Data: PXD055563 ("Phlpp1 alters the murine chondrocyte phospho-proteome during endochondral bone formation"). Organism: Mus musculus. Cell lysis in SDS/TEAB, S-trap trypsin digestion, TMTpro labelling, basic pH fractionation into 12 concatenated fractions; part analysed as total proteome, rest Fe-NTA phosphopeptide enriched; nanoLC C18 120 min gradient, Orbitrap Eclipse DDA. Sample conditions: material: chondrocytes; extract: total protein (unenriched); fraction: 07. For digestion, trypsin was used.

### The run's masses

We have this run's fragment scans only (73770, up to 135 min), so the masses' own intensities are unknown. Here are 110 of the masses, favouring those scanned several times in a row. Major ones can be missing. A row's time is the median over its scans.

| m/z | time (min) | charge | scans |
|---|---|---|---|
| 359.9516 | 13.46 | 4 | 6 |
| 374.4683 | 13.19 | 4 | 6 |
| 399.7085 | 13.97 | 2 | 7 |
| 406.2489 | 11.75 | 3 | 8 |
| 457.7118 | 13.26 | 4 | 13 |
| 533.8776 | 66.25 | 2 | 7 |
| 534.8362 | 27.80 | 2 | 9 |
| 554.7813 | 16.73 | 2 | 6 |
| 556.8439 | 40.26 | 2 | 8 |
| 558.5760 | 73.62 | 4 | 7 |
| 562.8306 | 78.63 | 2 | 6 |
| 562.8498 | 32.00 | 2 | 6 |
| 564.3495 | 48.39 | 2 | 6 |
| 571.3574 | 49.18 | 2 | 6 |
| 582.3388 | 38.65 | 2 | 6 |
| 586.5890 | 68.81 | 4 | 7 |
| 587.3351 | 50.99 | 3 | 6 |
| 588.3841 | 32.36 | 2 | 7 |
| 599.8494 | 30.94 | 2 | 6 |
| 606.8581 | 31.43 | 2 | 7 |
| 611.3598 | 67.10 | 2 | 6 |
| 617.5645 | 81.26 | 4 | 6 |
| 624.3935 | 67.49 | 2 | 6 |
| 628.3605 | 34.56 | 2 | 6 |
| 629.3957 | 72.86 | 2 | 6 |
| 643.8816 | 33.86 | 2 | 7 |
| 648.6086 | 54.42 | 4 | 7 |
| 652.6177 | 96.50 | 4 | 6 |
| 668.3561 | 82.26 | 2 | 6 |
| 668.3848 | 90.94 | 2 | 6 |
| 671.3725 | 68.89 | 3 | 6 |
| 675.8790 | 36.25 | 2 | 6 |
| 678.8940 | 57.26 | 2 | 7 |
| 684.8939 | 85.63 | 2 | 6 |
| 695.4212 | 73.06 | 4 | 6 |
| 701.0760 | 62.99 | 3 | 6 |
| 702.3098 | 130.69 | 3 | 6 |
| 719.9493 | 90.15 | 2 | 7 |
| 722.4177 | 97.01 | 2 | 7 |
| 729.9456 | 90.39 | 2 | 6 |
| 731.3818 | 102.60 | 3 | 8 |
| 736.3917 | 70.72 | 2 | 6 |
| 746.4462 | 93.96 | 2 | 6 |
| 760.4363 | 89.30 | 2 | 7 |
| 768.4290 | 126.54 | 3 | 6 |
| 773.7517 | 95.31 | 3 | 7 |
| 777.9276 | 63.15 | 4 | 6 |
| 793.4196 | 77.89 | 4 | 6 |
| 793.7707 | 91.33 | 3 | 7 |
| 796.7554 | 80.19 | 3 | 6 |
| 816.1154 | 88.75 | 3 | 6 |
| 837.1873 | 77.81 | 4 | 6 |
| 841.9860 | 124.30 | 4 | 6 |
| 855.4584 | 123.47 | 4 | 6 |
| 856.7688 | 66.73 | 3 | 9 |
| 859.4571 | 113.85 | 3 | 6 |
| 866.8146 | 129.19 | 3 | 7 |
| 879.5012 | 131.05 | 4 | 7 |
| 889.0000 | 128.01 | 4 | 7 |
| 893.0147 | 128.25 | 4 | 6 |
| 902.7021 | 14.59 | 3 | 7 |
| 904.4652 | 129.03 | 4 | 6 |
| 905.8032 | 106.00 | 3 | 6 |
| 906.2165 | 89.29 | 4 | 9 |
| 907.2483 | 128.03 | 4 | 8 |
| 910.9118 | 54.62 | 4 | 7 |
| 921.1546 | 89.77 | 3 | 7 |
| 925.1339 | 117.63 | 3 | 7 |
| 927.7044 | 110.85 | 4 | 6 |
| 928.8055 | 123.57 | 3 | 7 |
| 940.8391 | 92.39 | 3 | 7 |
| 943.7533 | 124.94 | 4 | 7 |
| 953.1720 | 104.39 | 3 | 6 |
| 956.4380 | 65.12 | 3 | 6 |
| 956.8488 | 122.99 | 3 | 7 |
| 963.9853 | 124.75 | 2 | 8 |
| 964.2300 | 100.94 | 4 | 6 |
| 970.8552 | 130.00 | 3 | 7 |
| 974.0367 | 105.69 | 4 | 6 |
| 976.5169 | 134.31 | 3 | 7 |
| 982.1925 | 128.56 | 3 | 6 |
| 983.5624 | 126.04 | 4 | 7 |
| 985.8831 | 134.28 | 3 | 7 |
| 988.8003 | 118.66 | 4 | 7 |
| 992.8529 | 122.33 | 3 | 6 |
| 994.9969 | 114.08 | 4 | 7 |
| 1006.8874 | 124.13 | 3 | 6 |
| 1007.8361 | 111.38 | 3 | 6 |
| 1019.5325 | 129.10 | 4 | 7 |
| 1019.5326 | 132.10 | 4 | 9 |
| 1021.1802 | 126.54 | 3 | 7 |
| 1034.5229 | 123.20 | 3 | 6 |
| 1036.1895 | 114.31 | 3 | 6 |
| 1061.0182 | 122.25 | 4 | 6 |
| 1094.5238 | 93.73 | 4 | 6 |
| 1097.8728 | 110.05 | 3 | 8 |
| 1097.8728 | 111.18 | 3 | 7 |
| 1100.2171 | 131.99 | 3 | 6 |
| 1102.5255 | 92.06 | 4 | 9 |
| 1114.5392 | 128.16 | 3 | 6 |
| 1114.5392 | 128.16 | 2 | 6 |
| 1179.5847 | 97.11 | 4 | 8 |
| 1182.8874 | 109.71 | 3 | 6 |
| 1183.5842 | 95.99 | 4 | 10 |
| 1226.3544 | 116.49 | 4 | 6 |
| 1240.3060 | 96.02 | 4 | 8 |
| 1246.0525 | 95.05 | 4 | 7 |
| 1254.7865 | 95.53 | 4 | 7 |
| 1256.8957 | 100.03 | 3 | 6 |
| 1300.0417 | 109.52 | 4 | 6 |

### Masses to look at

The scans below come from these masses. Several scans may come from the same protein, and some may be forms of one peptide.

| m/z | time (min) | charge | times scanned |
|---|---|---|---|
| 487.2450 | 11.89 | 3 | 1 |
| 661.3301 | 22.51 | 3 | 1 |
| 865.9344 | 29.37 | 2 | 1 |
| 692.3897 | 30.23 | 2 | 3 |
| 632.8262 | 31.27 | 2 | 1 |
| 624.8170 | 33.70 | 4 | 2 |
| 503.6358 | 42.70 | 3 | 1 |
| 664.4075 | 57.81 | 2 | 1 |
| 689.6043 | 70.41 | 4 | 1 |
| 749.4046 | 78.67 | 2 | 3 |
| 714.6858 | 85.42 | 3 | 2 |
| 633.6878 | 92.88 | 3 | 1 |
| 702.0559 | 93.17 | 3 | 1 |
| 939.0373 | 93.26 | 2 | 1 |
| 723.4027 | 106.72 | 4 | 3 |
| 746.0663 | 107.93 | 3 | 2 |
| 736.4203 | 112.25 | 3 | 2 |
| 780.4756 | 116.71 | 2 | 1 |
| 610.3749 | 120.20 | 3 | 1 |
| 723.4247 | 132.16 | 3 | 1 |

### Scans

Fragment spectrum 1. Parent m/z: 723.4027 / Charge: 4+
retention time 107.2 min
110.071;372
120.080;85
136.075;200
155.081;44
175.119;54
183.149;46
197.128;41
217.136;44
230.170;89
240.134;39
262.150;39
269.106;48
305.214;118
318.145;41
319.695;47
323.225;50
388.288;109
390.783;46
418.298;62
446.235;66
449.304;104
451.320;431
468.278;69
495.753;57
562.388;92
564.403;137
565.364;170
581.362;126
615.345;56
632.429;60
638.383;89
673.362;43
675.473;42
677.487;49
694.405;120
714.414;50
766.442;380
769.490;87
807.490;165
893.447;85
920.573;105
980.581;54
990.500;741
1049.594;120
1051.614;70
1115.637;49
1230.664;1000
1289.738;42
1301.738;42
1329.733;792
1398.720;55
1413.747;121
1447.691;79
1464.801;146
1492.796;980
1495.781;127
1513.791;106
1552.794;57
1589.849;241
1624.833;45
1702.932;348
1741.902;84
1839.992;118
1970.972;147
Best match: [TMTpro]-RDPVTLEDVYPIHMILENK[TMTpro] (99%)
From: General transcription factor 3C polypeptide 1 (Gtf3c1, Q8K284)
Peaks accounted for: y1 +K[TMTpro] (451.320); y2 +N (565.364); y3 +E (694.405); y4 +L (807.490); y5 +I (920.573); y6 +M (1051.614); b7 (1115.637); b8 +D (1230.664); b9 +V (1329.733); b10 +Y (1492.796); b11 +P (1589.849); b12 +I (1702.932); b13 +H (1839.992); a9 (1301.738); a10 (1464.801); int. PV (197.128); int. HM (269.106); immonium H (110.071); immonium Y (136.075); cleaved tag (305.214)

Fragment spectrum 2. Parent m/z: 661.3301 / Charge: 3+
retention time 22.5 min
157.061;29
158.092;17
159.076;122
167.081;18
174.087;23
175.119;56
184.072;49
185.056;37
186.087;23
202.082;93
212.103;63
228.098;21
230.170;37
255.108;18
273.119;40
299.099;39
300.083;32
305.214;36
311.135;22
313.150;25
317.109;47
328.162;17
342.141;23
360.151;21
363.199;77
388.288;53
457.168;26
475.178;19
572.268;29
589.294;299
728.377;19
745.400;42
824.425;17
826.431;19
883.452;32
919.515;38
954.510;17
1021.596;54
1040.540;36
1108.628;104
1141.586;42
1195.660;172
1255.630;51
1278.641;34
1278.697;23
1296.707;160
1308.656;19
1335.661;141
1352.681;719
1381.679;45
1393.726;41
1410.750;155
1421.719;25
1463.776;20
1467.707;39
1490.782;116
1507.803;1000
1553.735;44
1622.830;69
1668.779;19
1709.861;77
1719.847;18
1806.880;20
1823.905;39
Best match: SANSDPNTSSK[TMTpro]PESTR (99%)
From: General transcription factor 3C polypeptide 1 (Gtf3c1, Q8K284)
Peaks accounted for: y1 +R (175.119); y3 +ST (363.199); y5 +PE (589.294); y6 +K[TMTpro] (1021.596); y7 +S (1108.628); y8 +S (1195.660); y9 +T (1296.707); y10 +N (1410.750); y11 +P (1507.803); y12 +D (1622.830); y13 +S (1709.861); y14 +N (1823.905); b2 +SA (159.076); b3 +N (273.119); b4 +S (360.151); b5 +D (475.178); y1-NH3 (158.092); y5-NH3 (572.268); y9-H2O (1278.697); y10-NH3 (1393.726); y11-NH3 (1490.782); y11-H2O^2+ (745.400); y14-NH3 (1806.880); b3-H2O (255.108); b4-H2O (342.141); b5-H2O (457.168); int. NS-CO (174.087); int. NS-H2O (184.072); int. AN (186.087); int. NS (202.082); int. PN (212.103); int. NSD-H2O (299.099); int. PNT (313.150); int. NSD (317.109); int. PNTSSK[TMTpro] (919.515); cleaved tag (305.214)

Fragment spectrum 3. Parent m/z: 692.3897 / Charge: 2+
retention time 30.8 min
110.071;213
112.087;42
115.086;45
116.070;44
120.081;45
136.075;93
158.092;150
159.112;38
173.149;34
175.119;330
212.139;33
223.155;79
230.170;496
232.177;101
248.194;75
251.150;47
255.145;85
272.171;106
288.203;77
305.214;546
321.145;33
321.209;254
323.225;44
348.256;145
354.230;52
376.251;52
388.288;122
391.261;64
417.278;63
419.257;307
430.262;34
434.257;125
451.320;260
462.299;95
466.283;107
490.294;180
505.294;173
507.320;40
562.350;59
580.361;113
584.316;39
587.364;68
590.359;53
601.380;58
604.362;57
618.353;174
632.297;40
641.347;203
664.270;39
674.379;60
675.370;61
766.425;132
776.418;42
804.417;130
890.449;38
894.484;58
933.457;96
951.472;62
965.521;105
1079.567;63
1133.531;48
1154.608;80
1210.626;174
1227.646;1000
Best match: [TMTpro]-GAGAGGEEK[TMTpro] (80%); or [TMTpro]-GGAAGGEEK[TMTpro] (20%)
The order of two neighbouring residues is in doubt.
From: Forkhead box protein G1 (Foxg1, Q60987), if the peptide is right
Fragments explained for the first candidate: y1 +K[TMTpro] (451.320); y2 +E (580.361); y4 +GE (766.425); y6 +AG (894.484); b3 +[TMTpro]-GAG (490.294); b5 +AG (618.353); b6 +G (675.370); b7 +E (804.417); b8 +E (933.457); y2-H2O (562.350); a3 (462.299); a5 (590.359); a7 (776.418); cleaved tag (305.214)

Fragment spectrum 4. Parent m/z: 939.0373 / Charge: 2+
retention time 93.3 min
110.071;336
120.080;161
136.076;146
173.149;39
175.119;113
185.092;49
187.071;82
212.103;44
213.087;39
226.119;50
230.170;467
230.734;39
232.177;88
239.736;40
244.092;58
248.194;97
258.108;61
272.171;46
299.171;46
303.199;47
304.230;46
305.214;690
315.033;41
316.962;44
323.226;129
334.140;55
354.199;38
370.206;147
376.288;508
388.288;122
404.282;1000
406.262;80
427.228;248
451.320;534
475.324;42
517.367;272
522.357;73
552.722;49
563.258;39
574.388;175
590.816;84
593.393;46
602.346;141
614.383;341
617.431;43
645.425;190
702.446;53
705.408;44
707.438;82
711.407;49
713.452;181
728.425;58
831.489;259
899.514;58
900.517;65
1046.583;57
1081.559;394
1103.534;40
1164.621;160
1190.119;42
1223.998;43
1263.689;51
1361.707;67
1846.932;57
Best match: [TMTpro]-VIGAGEFGEVYK[TMTpro] (99%)
From: Ephrin type-A receptor 2 (Epha2, Q03145) (or a close relative)
Peaks accounted for: y1 +K[TMTpro] (451.320); y2 +Y (614.383); y3 +V (713.452); y5 +GE (899.514); y6 +F (1046.583); b1 +[TMTpro]-V (404.282); b2 +I (517.367); b3 +G (574.388); b4 +A (645.425); b5 +G (702.446); b6 +E (831.489); b9 +FGE (1164.621); b10 +V (1263.689); a1 (376.288); a4 (617.431); int. GE (187.071); int. AGE (258.108); int. IGAG (299.171); int. GEF (334.140); immonium F (120.080); immonium Y (136.076); cleaved tag (305.214); y5 isotope (900.517)

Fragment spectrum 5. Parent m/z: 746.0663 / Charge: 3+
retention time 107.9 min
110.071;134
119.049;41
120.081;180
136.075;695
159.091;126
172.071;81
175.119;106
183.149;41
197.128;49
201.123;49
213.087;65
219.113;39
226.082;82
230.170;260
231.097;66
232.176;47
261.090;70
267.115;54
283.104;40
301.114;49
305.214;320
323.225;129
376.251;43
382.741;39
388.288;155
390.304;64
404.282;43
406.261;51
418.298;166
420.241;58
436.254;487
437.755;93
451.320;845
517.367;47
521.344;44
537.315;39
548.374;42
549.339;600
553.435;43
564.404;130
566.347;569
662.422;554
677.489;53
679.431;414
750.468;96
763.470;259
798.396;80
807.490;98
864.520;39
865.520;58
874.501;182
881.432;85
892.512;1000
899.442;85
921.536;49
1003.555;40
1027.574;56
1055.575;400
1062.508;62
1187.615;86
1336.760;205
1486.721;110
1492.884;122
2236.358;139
Best match: [TMTpro]-MIITEYMENGALDK[TMTpro] (99%)
From: Ephrin type-A receptor 2 (Epha2, Q03145)
Peaks accounted for: y1 +K[TMTpro] (451.320); y2 +D (566.347); y3 +L (679.431); y4 +A (750.468); y5 +G (807.490); y6 +N (921.536); b1 +[TMTpro]-M (436.254); b2 +I (549.339); b3 +I (662.422); b4 +T (763.470); b5 +E (892.512); b6 +Y (1055.575); b10 (1486.721); b5-H2O (874.501); a2 (521.344); a5 (864.520); int. NG (172.071); int. TE-H2O (213.087); int. TE (231.097); int. ME (261.090); int. ENG-H2O (283.104); int. ENG (301.114); immonium Y (136.075); cleaved tag (305.214)

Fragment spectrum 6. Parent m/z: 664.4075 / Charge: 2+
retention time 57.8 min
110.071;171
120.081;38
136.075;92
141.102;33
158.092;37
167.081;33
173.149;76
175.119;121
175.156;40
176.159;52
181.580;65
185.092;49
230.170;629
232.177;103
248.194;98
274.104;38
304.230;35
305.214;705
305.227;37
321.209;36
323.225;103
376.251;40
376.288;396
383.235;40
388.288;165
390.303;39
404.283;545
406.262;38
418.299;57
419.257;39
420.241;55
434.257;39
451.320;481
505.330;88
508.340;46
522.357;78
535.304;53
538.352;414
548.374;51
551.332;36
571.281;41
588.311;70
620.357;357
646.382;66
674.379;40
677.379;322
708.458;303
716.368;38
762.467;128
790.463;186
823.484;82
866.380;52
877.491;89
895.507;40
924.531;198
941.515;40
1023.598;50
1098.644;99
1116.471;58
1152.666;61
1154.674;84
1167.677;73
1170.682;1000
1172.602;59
Best match: [TMTpro]-VTDGISK[TMTpro] (99%)
From: Microtubule-associated protein 2 (Map2, P20357)
Peaks accounted for: y1 +K[TMTpro] (451.320); y2 +S (538.352); y4 +GI (708.458); y5 +D (823.484); y6 +T (924.531); b1 +[TMTpro]-V (404.283); b2 +T (505.330); b3 +D (620.357); b4 +G (677.379); b5 +I (790.463); b6 +S (877.491); a1 (376.288); a5 (762.467); int. TDG (274.104); cleaved tag (305.214)

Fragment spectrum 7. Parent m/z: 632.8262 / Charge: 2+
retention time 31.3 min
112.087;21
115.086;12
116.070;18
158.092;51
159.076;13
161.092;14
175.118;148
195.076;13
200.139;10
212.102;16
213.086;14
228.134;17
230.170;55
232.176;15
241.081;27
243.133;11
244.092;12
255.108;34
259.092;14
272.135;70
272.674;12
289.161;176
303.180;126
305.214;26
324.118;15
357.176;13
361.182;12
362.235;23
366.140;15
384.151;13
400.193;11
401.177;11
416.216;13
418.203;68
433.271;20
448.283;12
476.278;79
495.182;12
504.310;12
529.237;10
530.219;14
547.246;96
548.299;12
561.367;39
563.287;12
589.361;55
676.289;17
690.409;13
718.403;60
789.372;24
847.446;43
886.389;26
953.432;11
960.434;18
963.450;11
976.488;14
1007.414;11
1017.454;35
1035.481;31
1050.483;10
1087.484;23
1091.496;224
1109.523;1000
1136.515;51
Best match: [TMTpro]-GNLEEENR (99%)
From: Girdin (Ccdc88a, Q5SNZ0)
Peaks accounted for: y1 +R (175.118); y2 +N (289.161); y3 +E (418.203); y4 +E (547.246); y5 +E (676.289); y6 +L (789.372); b1 +[TMTpro]-G (362.235); b2 +N (476.278); b3 +L (589.361); b4 +E (718.403); b5 +E (847.446); b6 +E (976.488); y1-NH3 (158.092); y2-NH3 (272.135); y3-H2O (400.193); y3-NH3 (401.177); y4-H2O (529.237); y4-NH3 (530.219); y7-NH3 (886.389); a2 (448.283); a3 (561.367); a4 (690.409); int. NLE (357.176); immonium R-NH3 (112.087); cleaved tag (305.214)

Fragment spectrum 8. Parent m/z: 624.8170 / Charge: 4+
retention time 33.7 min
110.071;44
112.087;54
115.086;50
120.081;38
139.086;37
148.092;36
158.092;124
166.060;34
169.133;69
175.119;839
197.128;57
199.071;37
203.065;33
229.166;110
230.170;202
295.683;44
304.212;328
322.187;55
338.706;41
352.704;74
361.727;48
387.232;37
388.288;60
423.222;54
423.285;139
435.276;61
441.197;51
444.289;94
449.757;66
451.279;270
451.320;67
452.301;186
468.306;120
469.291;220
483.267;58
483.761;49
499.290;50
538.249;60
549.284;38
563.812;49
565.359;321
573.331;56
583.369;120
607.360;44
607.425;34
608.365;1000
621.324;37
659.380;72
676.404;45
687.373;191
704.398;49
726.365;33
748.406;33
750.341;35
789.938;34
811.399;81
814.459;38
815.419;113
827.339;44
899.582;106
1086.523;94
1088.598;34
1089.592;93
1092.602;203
Best match: [TMTpro]-RENPPVEDSSDEDDK[TMTpro]R (99%)
From: Dolichyl-diphosphooligosaccharide--protein glycosyltransferase subunit STT3B (Stt3b, Q3TDQ1)
Peaks accounted for: y1 +R (175.119); y2 +K[TMTpro] (607.425); y2^2+ (304.212); y3^2+ +D (361.727); y5^2+ +ED (483.761); y10^2+ (750.341); b2^2+ +[TMTpro]-RE (295.683); b3 +N (704.398); b3^2+ (352.704); b5^2+ +PP (449.757); b6^2+ +V (499.290); b7^2+ +E (563.812); b8^2+ +D (621.324); y1-NH3 (158.092); b2-NH3 (573.331); b3-NH3 (687.373); a3 (676.404); int. PPVE (423.222); int. PVED (441.197); int. PPVED (538.249); immonium R-NH3 (112.087)

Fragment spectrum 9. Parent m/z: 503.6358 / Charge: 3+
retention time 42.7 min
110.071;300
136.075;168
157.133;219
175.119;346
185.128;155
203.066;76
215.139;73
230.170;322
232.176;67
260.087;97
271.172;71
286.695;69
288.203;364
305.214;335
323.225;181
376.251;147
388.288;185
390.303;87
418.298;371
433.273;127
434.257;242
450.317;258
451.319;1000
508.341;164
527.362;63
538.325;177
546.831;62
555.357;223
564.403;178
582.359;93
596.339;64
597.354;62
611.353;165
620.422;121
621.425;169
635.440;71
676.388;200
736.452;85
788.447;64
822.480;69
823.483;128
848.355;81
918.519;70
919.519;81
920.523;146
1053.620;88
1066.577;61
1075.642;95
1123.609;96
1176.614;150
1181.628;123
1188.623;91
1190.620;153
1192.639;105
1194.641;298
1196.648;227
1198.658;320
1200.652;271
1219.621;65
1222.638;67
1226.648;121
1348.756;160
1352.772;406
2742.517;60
Best match: not identified

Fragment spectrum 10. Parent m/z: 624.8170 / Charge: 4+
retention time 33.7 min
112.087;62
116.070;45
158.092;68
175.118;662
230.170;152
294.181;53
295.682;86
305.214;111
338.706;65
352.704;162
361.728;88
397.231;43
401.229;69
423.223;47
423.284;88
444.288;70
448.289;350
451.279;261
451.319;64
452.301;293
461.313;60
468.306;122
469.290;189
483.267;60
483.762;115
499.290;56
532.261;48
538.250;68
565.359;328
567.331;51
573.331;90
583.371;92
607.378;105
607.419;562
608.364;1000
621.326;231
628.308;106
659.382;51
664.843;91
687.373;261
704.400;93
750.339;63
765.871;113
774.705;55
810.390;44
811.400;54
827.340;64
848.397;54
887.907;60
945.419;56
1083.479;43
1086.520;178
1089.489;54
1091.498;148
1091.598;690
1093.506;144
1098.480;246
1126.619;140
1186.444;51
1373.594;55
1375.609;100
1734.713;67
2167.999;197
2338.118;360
The same precursor as scan 8 and at about the same time. Shared peaks include scan 8's b3^2+, b6^2+, b8^2+, y1, y2, y3^2+, y5^2+ and y10^2+.
Best match: [TMTpro]-RENPPVEDSSDEDDK[TMTpro]R (99%)
From: Dolichyl-diphosphooligosaccharide--protein glycosyltransferase subunit STT3B (Stt3b, Q3TDQ1)
Peaks accounted for: y1 +R (175.118); y2 +K[TMTpro] (607.419); y3^2+ +D (361.728); y5^2+ +ED (483.762); y8^2+ +SSD (628.308); y10^2+ +ED (750.339); y12^2+ +PV (848.397); b1 +[TMTpro]-R (461.313); b2^2+ +E (295.682); b3 +N (704.400); b3^2+ (352.704); b4^2+ +P (401.229); b6^2+ +PV (499.290); b7 +E (1126.619); b8^2+ +D (621.326); b9^2+ +S (664.843); b11^2+ +SD (765.871); b13^2+ +ED (887.907); b14^2+ +D (945.419); y1-NH3 (158.092); b2-NH3 (573.331); b3-NH3 (687.373); int. PPV (294.181); int. PPVE (423.223); int. PPVED (538.250); immonium R-NH3 (112.087); cleaved tag (305.214)

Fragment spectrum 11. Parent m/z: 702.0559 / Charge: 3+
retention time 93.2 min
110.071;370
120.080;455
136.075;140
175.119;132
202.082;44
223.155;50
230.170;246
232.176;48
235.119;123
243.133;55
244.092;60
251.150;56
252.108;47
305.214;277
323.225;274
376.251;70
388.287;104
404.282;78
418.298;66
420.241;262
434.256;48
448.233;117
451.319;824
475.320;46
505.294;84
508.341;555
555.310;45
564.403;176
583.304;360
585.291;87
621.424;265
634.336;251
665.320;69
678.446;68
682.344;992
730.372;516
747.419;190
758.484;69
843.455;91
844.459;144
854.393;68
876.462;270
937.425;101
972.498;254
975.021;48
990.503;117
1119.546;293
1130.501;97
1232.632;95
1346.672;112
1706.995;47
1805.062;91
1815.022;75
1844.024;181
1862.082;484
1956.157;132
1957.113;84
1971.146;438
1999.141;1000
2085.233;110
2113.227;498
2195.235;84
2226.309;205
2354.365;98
Best match: [TMTpro]-AEELENELNHLGK[TMTpro] (99%)
From: Girdin (Ccdc88a, Q5SNZ0)
Peaks accounted for: y1 +K[TMTpro] (451.319); y2 +G (508.341); y3 +L (621.424); y4 +H (758.484); b1 +[TMTpro]-A (376.251); b2 +E (505.294); b3 +E (634.336); b4 +L (747.419); b5 +E (876.462); b6 +N (990.503); b7 +E (1119.546); b8 +L (1232.632); b9 +N (1346.672); b6-H2O (972.498); immonium H (110.071); cleaved tag (305.214)
Apparently also in the isolation window: [TMTpro]-DYFLEFEGDPHC[Carbamidomethyl]LR (3+), giving y1 (175.119); y3 (448.233); b2 (583.304); y4 (585.291); y5 (682.344); b3 (730.372); b4 (843.455); y7 (854.393); y9 (1130.501)

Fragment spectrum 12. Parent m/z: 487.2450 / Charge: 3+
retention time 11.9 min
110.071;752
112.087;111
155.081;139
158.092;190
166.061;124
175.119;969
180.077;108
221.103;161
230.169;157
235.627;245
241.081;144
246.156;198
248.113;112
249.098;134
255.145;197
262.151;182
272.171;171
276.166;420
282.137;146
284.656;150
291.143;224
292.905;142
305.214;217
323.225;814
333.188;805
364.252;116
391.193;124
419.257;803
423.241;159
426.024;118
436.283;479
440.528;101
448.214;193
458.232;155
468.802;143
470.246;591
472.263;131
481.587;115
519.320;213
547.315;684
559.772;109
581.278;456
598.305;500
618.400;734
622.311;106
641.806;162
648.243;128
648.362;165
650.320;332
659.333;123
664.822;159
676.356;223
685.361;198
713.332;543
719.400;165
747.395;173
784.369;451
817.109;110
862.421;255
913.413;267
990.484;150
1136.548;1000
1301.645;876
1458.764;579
Best match: [TMTpro]-NQEADQHSAR (99%)
From: Brefeldin A-inhibited guanine nucleotide-exchange protein 3 (Arfgef3, Q3UGY8)
Peaks accounted for: y1 +R (175.119); y2 +A (246.156); y3 +S (333.188); y4 +H (470.246); y4^2+ (235.627); y5 +Q (598.305); y6 +D (713.332); y7 +A (784.369); y8 +E (913.413); b1 +[TMTpro]-N (419.257); b2 +Q (547.315); b3 +E (676.356); b4 +A (747.395); b5 +D (862.421); b6 +Q (990.484); y1-NH3 (158.092); y5-NH3 (581.278); y5-NH3^2+ (291.143); b3-NH3 (659.333); a2 (519.320); a3 (648.362); a4 (719.400); immonium H (110.071); immonium R-NH3 (112.087); cleaved tag (305.214)

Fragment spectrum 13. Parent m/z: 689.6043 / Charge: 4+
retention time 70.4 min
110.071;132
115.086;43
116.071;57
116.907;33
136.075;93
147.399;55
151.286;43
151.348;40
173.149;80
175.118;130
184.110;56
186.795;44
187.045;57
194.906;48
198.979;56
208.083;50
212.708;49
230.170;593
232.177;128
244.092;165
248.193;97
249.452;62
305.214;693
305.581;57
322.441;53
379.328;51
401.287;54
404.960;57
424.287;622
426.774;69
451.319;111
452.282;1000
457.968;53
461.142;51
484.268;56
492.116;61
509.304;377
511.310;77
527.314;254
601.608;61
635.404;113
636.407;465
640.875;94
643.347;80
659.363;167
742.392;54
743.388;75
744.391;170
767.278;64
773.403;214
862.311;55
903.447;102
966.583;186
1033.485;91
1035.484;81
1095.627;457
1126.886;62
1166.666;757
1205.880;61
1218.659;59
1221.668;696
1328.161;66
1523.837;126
Best match: [TMTpro]-K[TMTpro]DNEALQDAEMENYAHLR (90%)
From: Leucine-rich repeats and immunoglobulin-like domains protein 3 (Lrig3, Q6P1C6)
Peaks accounted for: y1 +R (175.118); y5 (659.363); y6 +N (773.403); y8 +ME (1033.485); b2^2+ +[TMTpro]-K[TMTpro]D (426.774); b3 +N (966.583); b4 +E (1095.627); b5 +A (1166.666); immonium H (110.071); immonium Y (136.075); cleaved tag (305.214)

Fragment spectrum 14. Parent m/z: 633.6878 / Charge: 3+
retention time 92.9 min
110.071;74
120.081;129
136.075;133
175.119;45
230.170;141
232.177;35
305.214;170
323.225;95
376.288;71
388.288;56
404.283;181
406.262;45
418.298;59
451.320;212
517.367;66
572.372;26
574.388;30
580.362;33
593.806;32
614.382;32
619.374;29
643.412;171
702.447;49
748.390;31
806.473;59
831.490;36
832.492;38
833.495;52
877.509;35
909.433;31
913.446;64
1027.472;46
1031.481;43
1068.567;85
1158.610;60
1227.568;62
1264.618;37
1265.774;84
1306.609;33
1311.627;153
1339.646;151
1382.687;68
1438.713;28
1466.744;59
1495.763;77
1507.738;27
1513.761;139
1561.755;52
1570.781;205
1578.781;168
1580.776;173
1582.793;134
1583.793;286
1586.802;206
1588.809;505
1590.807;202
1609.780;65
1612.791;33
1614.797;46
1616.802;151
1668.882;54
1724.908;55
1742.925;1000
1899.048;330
Against scan 4, this peptide measures about 21.98 Da heavier. Shared peaks include scan 4's b1, b2, b3, b5, b6, y1 and y2. Moved by the same mass: scan 4's y6 to 1068.567.
Best match: [TMTpro]-VIGAGEFGEVYK[TMTpro] and a sodium ion in place of a proton (+21.982 Da), position not fixed by the fragments (90%)
From: Ephrin type-A receptor 2 (Epha2, Q03145) (or a close relative)
Peaks accounted for: y1 +K[TMTpro] (451.320); y2 +Y (614.382); y6 (1068.567); y10 (1382.687); y11 +I (1495.763); y11^2+ (748.390); b1 +[TMTpro]-V (404.283); b2 +I (517.367); b3 +G (574.388); b5 +AG (702.447); b6 +E (831.490); a1 (376.288); precursor (1899.048); immonium F (120.081); immonium Y (136.075); cleaved tag (305.214); b6 isotope (832.492)

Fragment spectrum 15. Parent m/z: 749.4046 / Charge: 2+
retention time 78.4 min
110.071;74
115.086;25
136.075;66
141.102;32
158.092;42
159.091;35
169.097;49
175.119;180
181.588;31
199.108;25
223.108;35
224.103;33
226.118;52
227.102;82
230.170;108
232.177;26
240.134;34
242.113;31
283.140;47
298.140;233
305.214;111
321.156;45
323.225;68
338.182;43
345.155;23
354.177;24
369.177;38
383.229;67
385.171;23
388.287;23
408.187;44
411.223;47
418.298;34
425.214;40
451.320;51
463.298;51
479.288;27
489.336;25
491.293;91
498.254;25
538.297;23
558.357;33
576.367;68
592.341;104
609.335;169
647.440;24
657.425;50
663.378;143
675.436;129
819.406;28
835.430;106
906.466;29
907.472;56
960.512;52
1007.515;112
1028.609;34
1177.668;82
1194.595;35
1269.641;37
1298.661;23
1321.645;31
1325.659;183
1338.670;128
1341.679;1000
Best match: [TMTpro]-WTAPEAISYR (99%)
From: Ephrin type-A receptor 2 (Epha2, Q03145)
Peaks accounted for: y1 +R (175.119); y2 +Y (338.182); y3 +S (425.214); y4 +I (538.297); y5 +A (609.335); y7 +PE (835.430); y8 +A (906.466); y9 +T (1007.515); b1 +[TMTpro]-W (491.293); b2 +T (592.341); b3 +A (663.378); b6 +PEA (960.512); y1-NH3 (158.092); y2-NH3 (321.156); y3-NH3 (408.187); a1 (463.298); int. APE (298.140); int. APEA (369.177); int. PEAI (411.223); int. PEAIS (498.254); immonium Y (136.075); immonium W (159.091); cleaved tag (305.214)

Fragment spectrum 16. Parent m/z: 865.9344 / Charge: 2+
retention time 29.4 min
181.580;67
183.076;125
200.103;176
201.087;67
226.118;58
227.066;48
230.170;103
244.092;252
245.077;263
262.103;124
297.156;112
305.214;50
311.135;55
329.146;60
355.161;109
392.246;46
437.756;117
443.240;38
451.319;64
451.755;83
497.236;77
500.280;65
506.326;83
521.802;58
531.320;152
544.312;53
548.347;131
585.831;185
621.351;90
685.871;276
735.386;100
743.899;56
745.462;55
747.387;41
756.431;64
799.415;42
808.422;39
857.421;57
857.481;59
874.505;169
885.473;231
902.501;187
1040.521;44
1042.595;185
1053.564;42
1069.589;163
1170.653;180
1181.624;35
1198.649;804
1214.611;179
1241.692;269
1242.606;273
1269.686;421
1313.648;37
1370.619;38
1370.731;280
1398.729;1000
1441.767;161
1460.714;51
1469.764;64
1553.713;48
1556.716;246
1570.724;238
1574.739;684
Best match: [TMTpro]-SRPQEPAQAEAQD (99%)
From: Probable ATP-dependent RNA helicase DDX49 (Ddx49, Q4FZF3)
Peaks accounted for: y2 +QD (262.103); b1 +[TMTpro]-S (392.246); b2 +R (548.347); b5 +PQE (902.501); b6^2+ +P (500.280); b8 +AQ (1198.649); b9 +A (1269.686); b10 +E (1398.729); b11 +A (1469.764); b11^2+ (735.386); b12^2+ +Q (799.415); y2-H2O (244.092); y2-NH3 (245.077); b2-NH3 (531.320); b4-NH3 (756.431); b5-NH3 (885.473); b7-NH3 (1053.564); b8-NH3 (1181.624); a5 (874.505); a8 (1170.653); a9 (1241.692); a10 (1370.731); a11 (1441.767); precursor-NH3^2+ (857.421); int. AE-H2O (183.076); int. AQ (200.103); int. AE (201.087); int. PQ (226.118); int. PAQ (297.156); int. QAE-H2O (311.135); int. QAE (329.146); int. PQE (355.161); int. PAQAE (497.236); cleaved tag (305.214)

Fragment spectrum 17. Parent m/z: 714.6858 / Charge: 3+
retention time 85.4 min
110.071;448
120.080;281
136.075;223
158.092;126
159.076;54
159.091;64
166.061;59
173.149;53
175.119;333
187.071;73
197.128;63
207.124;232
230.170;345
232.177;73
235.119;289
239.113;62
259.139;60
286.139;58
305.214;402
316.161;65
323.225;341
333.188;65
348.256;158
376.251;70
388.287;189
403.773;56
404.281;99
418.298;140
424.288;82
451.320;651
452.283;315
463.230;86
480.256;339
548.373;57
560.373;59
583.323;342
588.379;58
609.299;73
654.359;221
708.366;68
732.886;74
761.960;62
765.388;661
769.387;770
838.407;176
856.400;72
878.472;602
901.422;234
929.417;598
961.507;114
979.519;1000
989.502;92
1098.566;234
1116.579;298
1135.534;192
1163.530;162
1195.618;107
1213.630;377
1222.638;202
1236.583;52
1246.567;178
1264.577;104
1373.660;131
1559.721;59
Best match: [TMTpro]-FMADC[Carbamidomethyl]PHTIGVEFGTR (99%)
From: Ras-related protein Rab-14 (Rab14, Q91V41)
Peaks accounted for: y1 +R (175.119); y3 +GT (333.188); y4 +F (480.256); y5 +E (609.299); y6 +V (708.366); y7 +G (765.388); y8 +I (878.472); y9 +T (979.519); y10 +H (1116.579); y11 +P (1213.630); y12 +C[Carbamidomethyl] (1373.660); y14 +AD (1559.721); b1 +[TMTpro]-F (452.283); b2 +M (583.323); b3 +A (654.359); b4 +D (769.387); b5 +C[Carbamidomethyl] (929.417); b7 +PH (1163.530); b8 +T (1264.577); y1-NH3 (158.092); y2-NH3 (259.139); y3-NH3 (316.161); y4-NH3 (463.230); y9-H2O (961.507); y10-H2O (1098.566); y11-H2O (1195.618); b8-H2O (1246.567); a1 (424.288); a5 (901.422); a7 (1135.534); a8 (1236.583); int. GT (159.076); int. AD (187.071); int. PH-CO (207.124); int. PH (235.119); int. HT (239.113); int. GVE (286.139); immonium H (110.071); immonium F (120.080); cleaved tag (305.214)

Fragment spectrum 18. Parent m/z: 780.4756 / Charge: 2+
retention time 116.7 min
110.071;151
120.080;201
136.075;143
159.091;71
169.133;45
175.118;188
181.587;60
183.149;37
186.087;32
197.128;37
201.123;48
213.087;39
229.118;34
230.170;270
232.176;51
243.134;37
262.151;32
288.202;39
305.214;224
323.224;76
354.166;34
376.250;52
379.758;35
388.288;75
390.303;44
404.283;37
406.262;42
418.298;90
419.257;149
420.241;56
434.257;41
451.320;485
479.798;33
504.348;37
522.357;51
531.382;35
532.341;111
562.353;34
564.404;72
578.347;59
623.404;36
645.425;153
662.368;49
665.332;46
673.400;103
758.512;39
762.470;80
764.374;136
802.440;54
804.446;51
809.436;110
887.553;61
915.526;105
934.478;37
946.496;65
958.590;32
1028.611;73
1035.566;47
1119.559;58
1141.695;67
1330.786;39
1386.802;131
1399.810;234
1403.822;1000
Best match: [TMTpro]-NLIIEAVTNLR (99%)
From: General transcription factor 3C polypeptide 1 (Gtf3c1, Q8K284)
Peaks accounted for: y1 +R (175.118); y2 +L (288.202); y6 (673.400); y7 +E (802.440); y8 +I (915.526); y9 +I (1028.611); y10 +L (1141.695); b1 +[TMTpro]-N (419.257); b2 +L (532.341); b3 +I (645.425); b4 +I (758.512); b5 +E (887.553); b6 +A (958.590); a2 (504.348); cleaved tag (305.214)

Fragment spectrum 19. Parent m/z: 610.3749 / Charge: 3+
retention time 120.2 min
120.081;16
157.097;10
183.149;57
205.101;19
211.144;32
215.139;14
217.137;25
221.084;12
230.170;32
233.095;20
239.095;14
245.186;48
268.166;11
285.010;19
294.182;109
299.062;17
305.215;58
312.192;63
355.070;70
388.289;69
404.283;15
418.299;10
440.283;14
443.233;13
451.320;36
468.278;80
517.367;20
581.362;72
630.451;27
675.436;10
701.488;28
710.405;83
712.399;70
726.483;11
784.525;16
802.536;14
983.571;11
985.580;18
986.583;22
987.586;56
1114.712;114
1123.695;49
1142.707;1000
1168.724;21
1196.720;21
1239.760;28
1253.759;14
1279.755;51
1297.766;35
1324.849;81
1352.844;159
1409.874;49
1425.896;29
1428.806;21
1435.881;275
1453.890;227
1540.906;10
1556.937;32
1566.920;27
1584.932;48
Best match: [TMTpro]-YLEK[TMTpro]PITMLL (99%)
From: Dihydrolipoyllysine-residue acetyltransferase component of pyruvate dehydrogenase complex, mitochondrial (Dlat, Q8BMF4)
Peaks accounted for: y2 +LL (245.186); b1 +[TMTpro]-Y (468.278); b2 +L (581.362); b3 +E (710.405); b4 +K[TMTpro] (1142.707); b5 +P (1239.760); b6 +I (1352.844); b7 +T (1453.890); b8 +M (1584.932); b7-H2O (1435.881); b8-H2O (1566.920); a1 (440.283); a4 (1114.712); a6 (1324.849); a7 (1425.896); a8 (1556.937); int. PI-CO (183.149); int. TM-CO (205.101); int. PI (211.144); int. IT (215.139); int. TM (233.095); int. PIT-H2O (294.182); int. PIT (312.192); int. PITM (443.233); int. LEK[TMTpro] (675.436); cleaved tag (305.215)

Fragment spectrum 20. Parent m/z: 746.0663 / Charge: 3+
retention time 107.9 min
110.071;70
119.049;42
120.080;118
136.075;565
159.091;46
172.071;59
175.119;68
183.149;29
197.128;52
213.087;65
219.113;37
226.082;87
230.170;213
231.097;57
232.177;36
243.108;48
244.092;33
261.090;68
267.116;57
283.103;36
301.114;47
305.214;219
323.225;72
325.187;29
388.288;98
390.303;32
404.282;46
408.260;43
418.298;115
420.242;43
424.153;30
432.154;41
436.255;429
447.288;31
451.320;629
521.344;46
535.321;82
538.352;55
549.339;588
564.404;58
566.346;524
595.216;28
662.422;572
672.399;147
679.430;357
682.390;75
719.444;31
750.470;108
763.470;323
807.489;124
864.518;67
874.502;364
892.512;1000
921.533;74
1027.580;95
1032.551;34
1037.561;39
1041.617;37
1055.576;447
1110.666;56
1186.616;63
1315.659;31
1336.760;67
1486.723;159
Same precursor as scan 5 and at about the same time. Recurring here: that scan's b6, b10, y1, y2, y3, y4, y5 and y6.
Best match: [TMTpro]-MIITEYMENGALDK[TMTpro] (99%)
From: Ephrin type-A receptor 2 (Epha2, Q03145)
Peaks accounted for: y1 +K[TMTpro] (451.320); y2 +D (566.346); y3 +L (679.430); y4 +A (750.470); y5 +G (807.489); y6 +N (921.533); b1 +[TMTpro]-M (436.255); b2 +I (549.339); b3 +I (662.422); b4 +T (763.470); b5 +E (892.512); b6 +Y (1055.576); b7 +M (1186.616); b8 +E (1315.659); b10 +NG (1486.723); b5-H2O (874.502); b6-H2O (1037.561); a1 (408.260); a2 (521.344); a5 (864.518); a6 (1027.580); int. NG (172.071); int. TE-H2O (213.087); int. EN-H2O (226.082); int. TE (231.097); int. NGA (243.108); int. EN (244.092); int. ME (261.090); int. ENG-H2O (283.103); int. ENG (301.114); int. EYM (424.153); int. MENG (432.154); immonium Y (136.075); cleaved tag (305.214)

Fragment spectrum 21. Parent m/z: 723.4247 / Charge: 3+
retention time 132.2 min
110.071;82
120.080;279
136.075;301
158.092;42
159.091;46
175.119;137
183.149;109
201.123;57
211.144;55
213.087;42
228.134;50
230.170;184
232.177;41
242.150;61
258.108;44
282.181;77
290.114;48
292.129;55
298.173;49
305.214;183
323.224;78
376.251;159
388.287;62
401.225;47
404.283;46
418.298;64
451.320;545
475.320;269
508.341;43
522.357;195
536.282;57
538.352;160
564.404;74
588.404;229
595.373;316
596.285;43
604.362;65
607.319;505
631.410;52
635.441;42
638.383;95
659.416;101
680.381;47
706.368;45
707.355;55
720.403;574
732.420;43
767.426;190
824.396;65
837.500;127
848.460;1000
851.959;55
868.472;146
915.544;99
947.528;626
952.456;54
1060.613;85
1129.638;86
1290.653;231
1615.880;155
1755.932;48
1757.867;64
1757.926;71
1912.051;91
Best match: [TMTpro]-AC[Carbamidomethyl]ALQVLSAILEGSK[TMTpro] (99%)
From: HEAT repeat-containing protein 6 (Heatr6, Q6P1G0)
Peaks accounted for: y1 +K[TMTpro] (451.320); y2 +S (538.352); y3 +G (595.373); y5 +LE (837.500); b1 +[TMTpro]-A (376.251); b2 +C[Carbamidomethyl] (536.282); b3 +A (607.319); b4 +L (720.403); b5 +Q (848.460); b6 +V (947.528); b7 +L (1060.613); b8-H2O (1129.638); int. LS (201.123); int. QV (228.134); int. LQ (242.150); cleaved tag (305.214)

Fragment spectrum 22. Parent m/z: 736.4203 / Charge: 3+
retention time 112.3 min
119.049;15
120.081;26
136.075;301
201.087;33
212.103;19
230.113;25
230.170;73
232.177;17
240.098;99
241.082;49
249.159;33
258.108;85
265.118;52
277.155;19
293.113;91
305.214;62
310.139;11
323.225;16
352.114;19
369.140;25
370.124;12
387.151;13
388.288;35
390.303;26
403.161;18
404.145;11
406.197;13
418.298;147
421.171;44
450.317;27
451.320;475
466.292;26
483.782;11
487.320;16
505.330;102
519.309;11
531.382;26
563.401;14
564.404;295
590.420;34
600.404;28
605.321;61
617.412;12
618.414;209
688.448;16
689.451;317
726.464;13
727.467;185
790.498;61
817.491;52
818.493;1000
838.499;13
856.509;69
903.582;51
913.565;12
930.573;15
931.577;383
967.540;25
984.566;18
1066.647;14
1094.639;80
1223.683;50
Best match: [TMTpro]-LSLAEIYEQEYLK[TMTpro] (99%)
From: U3 small nucleolar ribonucleoprotein protein MPP10 (Mphosph10, Q810V0)
Peaks accounted for: y1 +K[TMTpro] (451.320); y2 +L (564.404); y3 +Y (727.467); y4 +E (856.509); y5 +Q (984.566); b1 +[TMTpro]-L (418.298); b2 +S (505.330); b3 +L (618.414); b4 +A (689.451); b5 +E (818.493); b6 +I (931.577); b7 +Y (1094.639); b8 +E (1223.683); y4-H2O (838.499); y5-NH3 (967.540); y5-H2O^2+ (483.782); b2-H2O (487.320); b3-H2O (600.404); b6-H2O (913.565); a1 (390.303); a3 (590.420); a5 (790.498); a6 (903.582); a7 (1066.647); int. AE (201.087); int. EQ-CO (230.113); int. EQ-H2O (240.098); int. IY-CO (249.159); int. EQ (258.108); int. YE-CO (265.118); int. IY (277.155); int. YE (293.113); int. EQE-H2O (369.140); int. EQE (387.151); int. YEQ-H2O (403.161); int. EIY (406.197); int. YEQ (421.171); immonium Y (136.075); cleaved tag (305.214)

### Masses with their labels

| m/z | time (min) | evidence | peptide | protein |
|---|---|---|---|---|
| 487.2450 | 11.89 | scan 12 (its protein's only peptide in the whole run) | [TMTpro]-NQEADQHSAR | Arfgef3 (rests on one peptide) |
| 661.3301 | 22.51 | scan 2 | SANSDPNTSSK[TMTpro]PESTR | Gtf3c1 |
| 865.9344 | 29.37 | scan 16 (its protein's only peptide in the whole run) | [TMTpro]-SRPQEPAQAEAQD | Ddx49 (rests on one peptide) |
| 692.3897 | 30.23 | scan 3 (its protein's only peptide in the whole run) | [TMTpro]-GAGAGGEEK[TMTpro] (uncertain) | Foxg1, if the peptide is right (rests on one peptide) |
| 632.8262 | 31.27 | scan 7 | [TMTpro]-GNLEEENR | Ccdc88a |
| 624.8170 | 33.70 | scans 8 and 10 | [TMTpro]-RENPPVEDSSDEDDK[TMTpro]R | Stt3b |
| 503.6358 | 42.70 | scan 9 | unlabelled | - |
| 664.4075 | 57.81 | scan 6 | [TMTpro]-VTDGISK[TMTpro] | Map2 |
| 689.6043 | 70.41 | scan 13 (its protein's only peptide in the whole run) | [TMTpro]-K[TMTpro]DNEALQDAEMENYAHLR | Lrig3 (rests on one peptide) |
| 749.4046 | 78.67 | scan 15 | [TMTpro]-WTAPEAISYR | Epha2 |
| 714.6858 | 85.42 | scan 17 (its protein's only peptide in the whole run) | [TMTpro]-FMADC[Carbamidomethyl]PHTIGVEFGTR | Rab14 (rests on one peptide) |
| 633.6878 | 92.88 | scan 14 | [TMTpro]-VIGAGEFGEVYK[TMTpro] with a sodium ion in place of a proton (+21.982 Da); the site is not settled | Epha2 (or a close relative) |
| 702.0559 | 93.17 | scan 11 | [TMTpro]-AEELENELNHLGK[TMTpro] | Ccdc88a |
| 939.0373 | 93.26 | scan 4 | [TMTpro]-VIGAGEFGEVYK[TMTpro] | Epha2 (or a close relative) |
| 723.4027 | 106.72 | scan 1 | [TMTpro]-RDPVTLEDVYPIHMILENK[TMTpro] | Gtf3c1 |
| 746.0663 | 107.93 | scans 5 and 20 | [TMTpro]-MIITEYMENGALDK[TMTpro] | Epha2 |
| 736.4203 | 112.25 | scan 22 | [TMTpro]-LSLAEIYEQEYLK[TMTpro] | Mphosph10 |
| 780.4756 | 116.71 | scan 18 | [TMTpro]-NLIIEAVTNLR | Gtf3c1 |
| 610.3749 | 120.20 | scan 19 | [TMTpro]-YLEK[TMTpro]PITMLL | Dlat |
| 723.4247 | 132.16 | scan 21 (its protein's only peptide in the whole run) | [TMTpro]-AC[Carbamidomethyl]ALQVLSAILEGSK[TMTpro] | Heatr6 (rests on one peptide) |

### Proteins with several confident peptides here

- Scans 1, 2 and 18: 3 peptides of General transcription factor 3C polypeptide 1 (Gtf3c1, Q8K284). These scans cover residues 89-107, 619-629 and 748-763 of its 2101 residues.
- Scans 4, 5, 14, 15 and 20: 3 peptides of Ephrin type-A receptor 2 (Epha2, Q03145). These scans cover residues 619-630, 690-703 and 784-793 of its 977 residues. 1 of the peptides could also come from a close relative.
- Scans 7 and 11: 2 peptides of Girdin (Ccdc88a, Q5SNZ0). These scans cover residues 627-639 and 1318-1325 of its 1873 residues.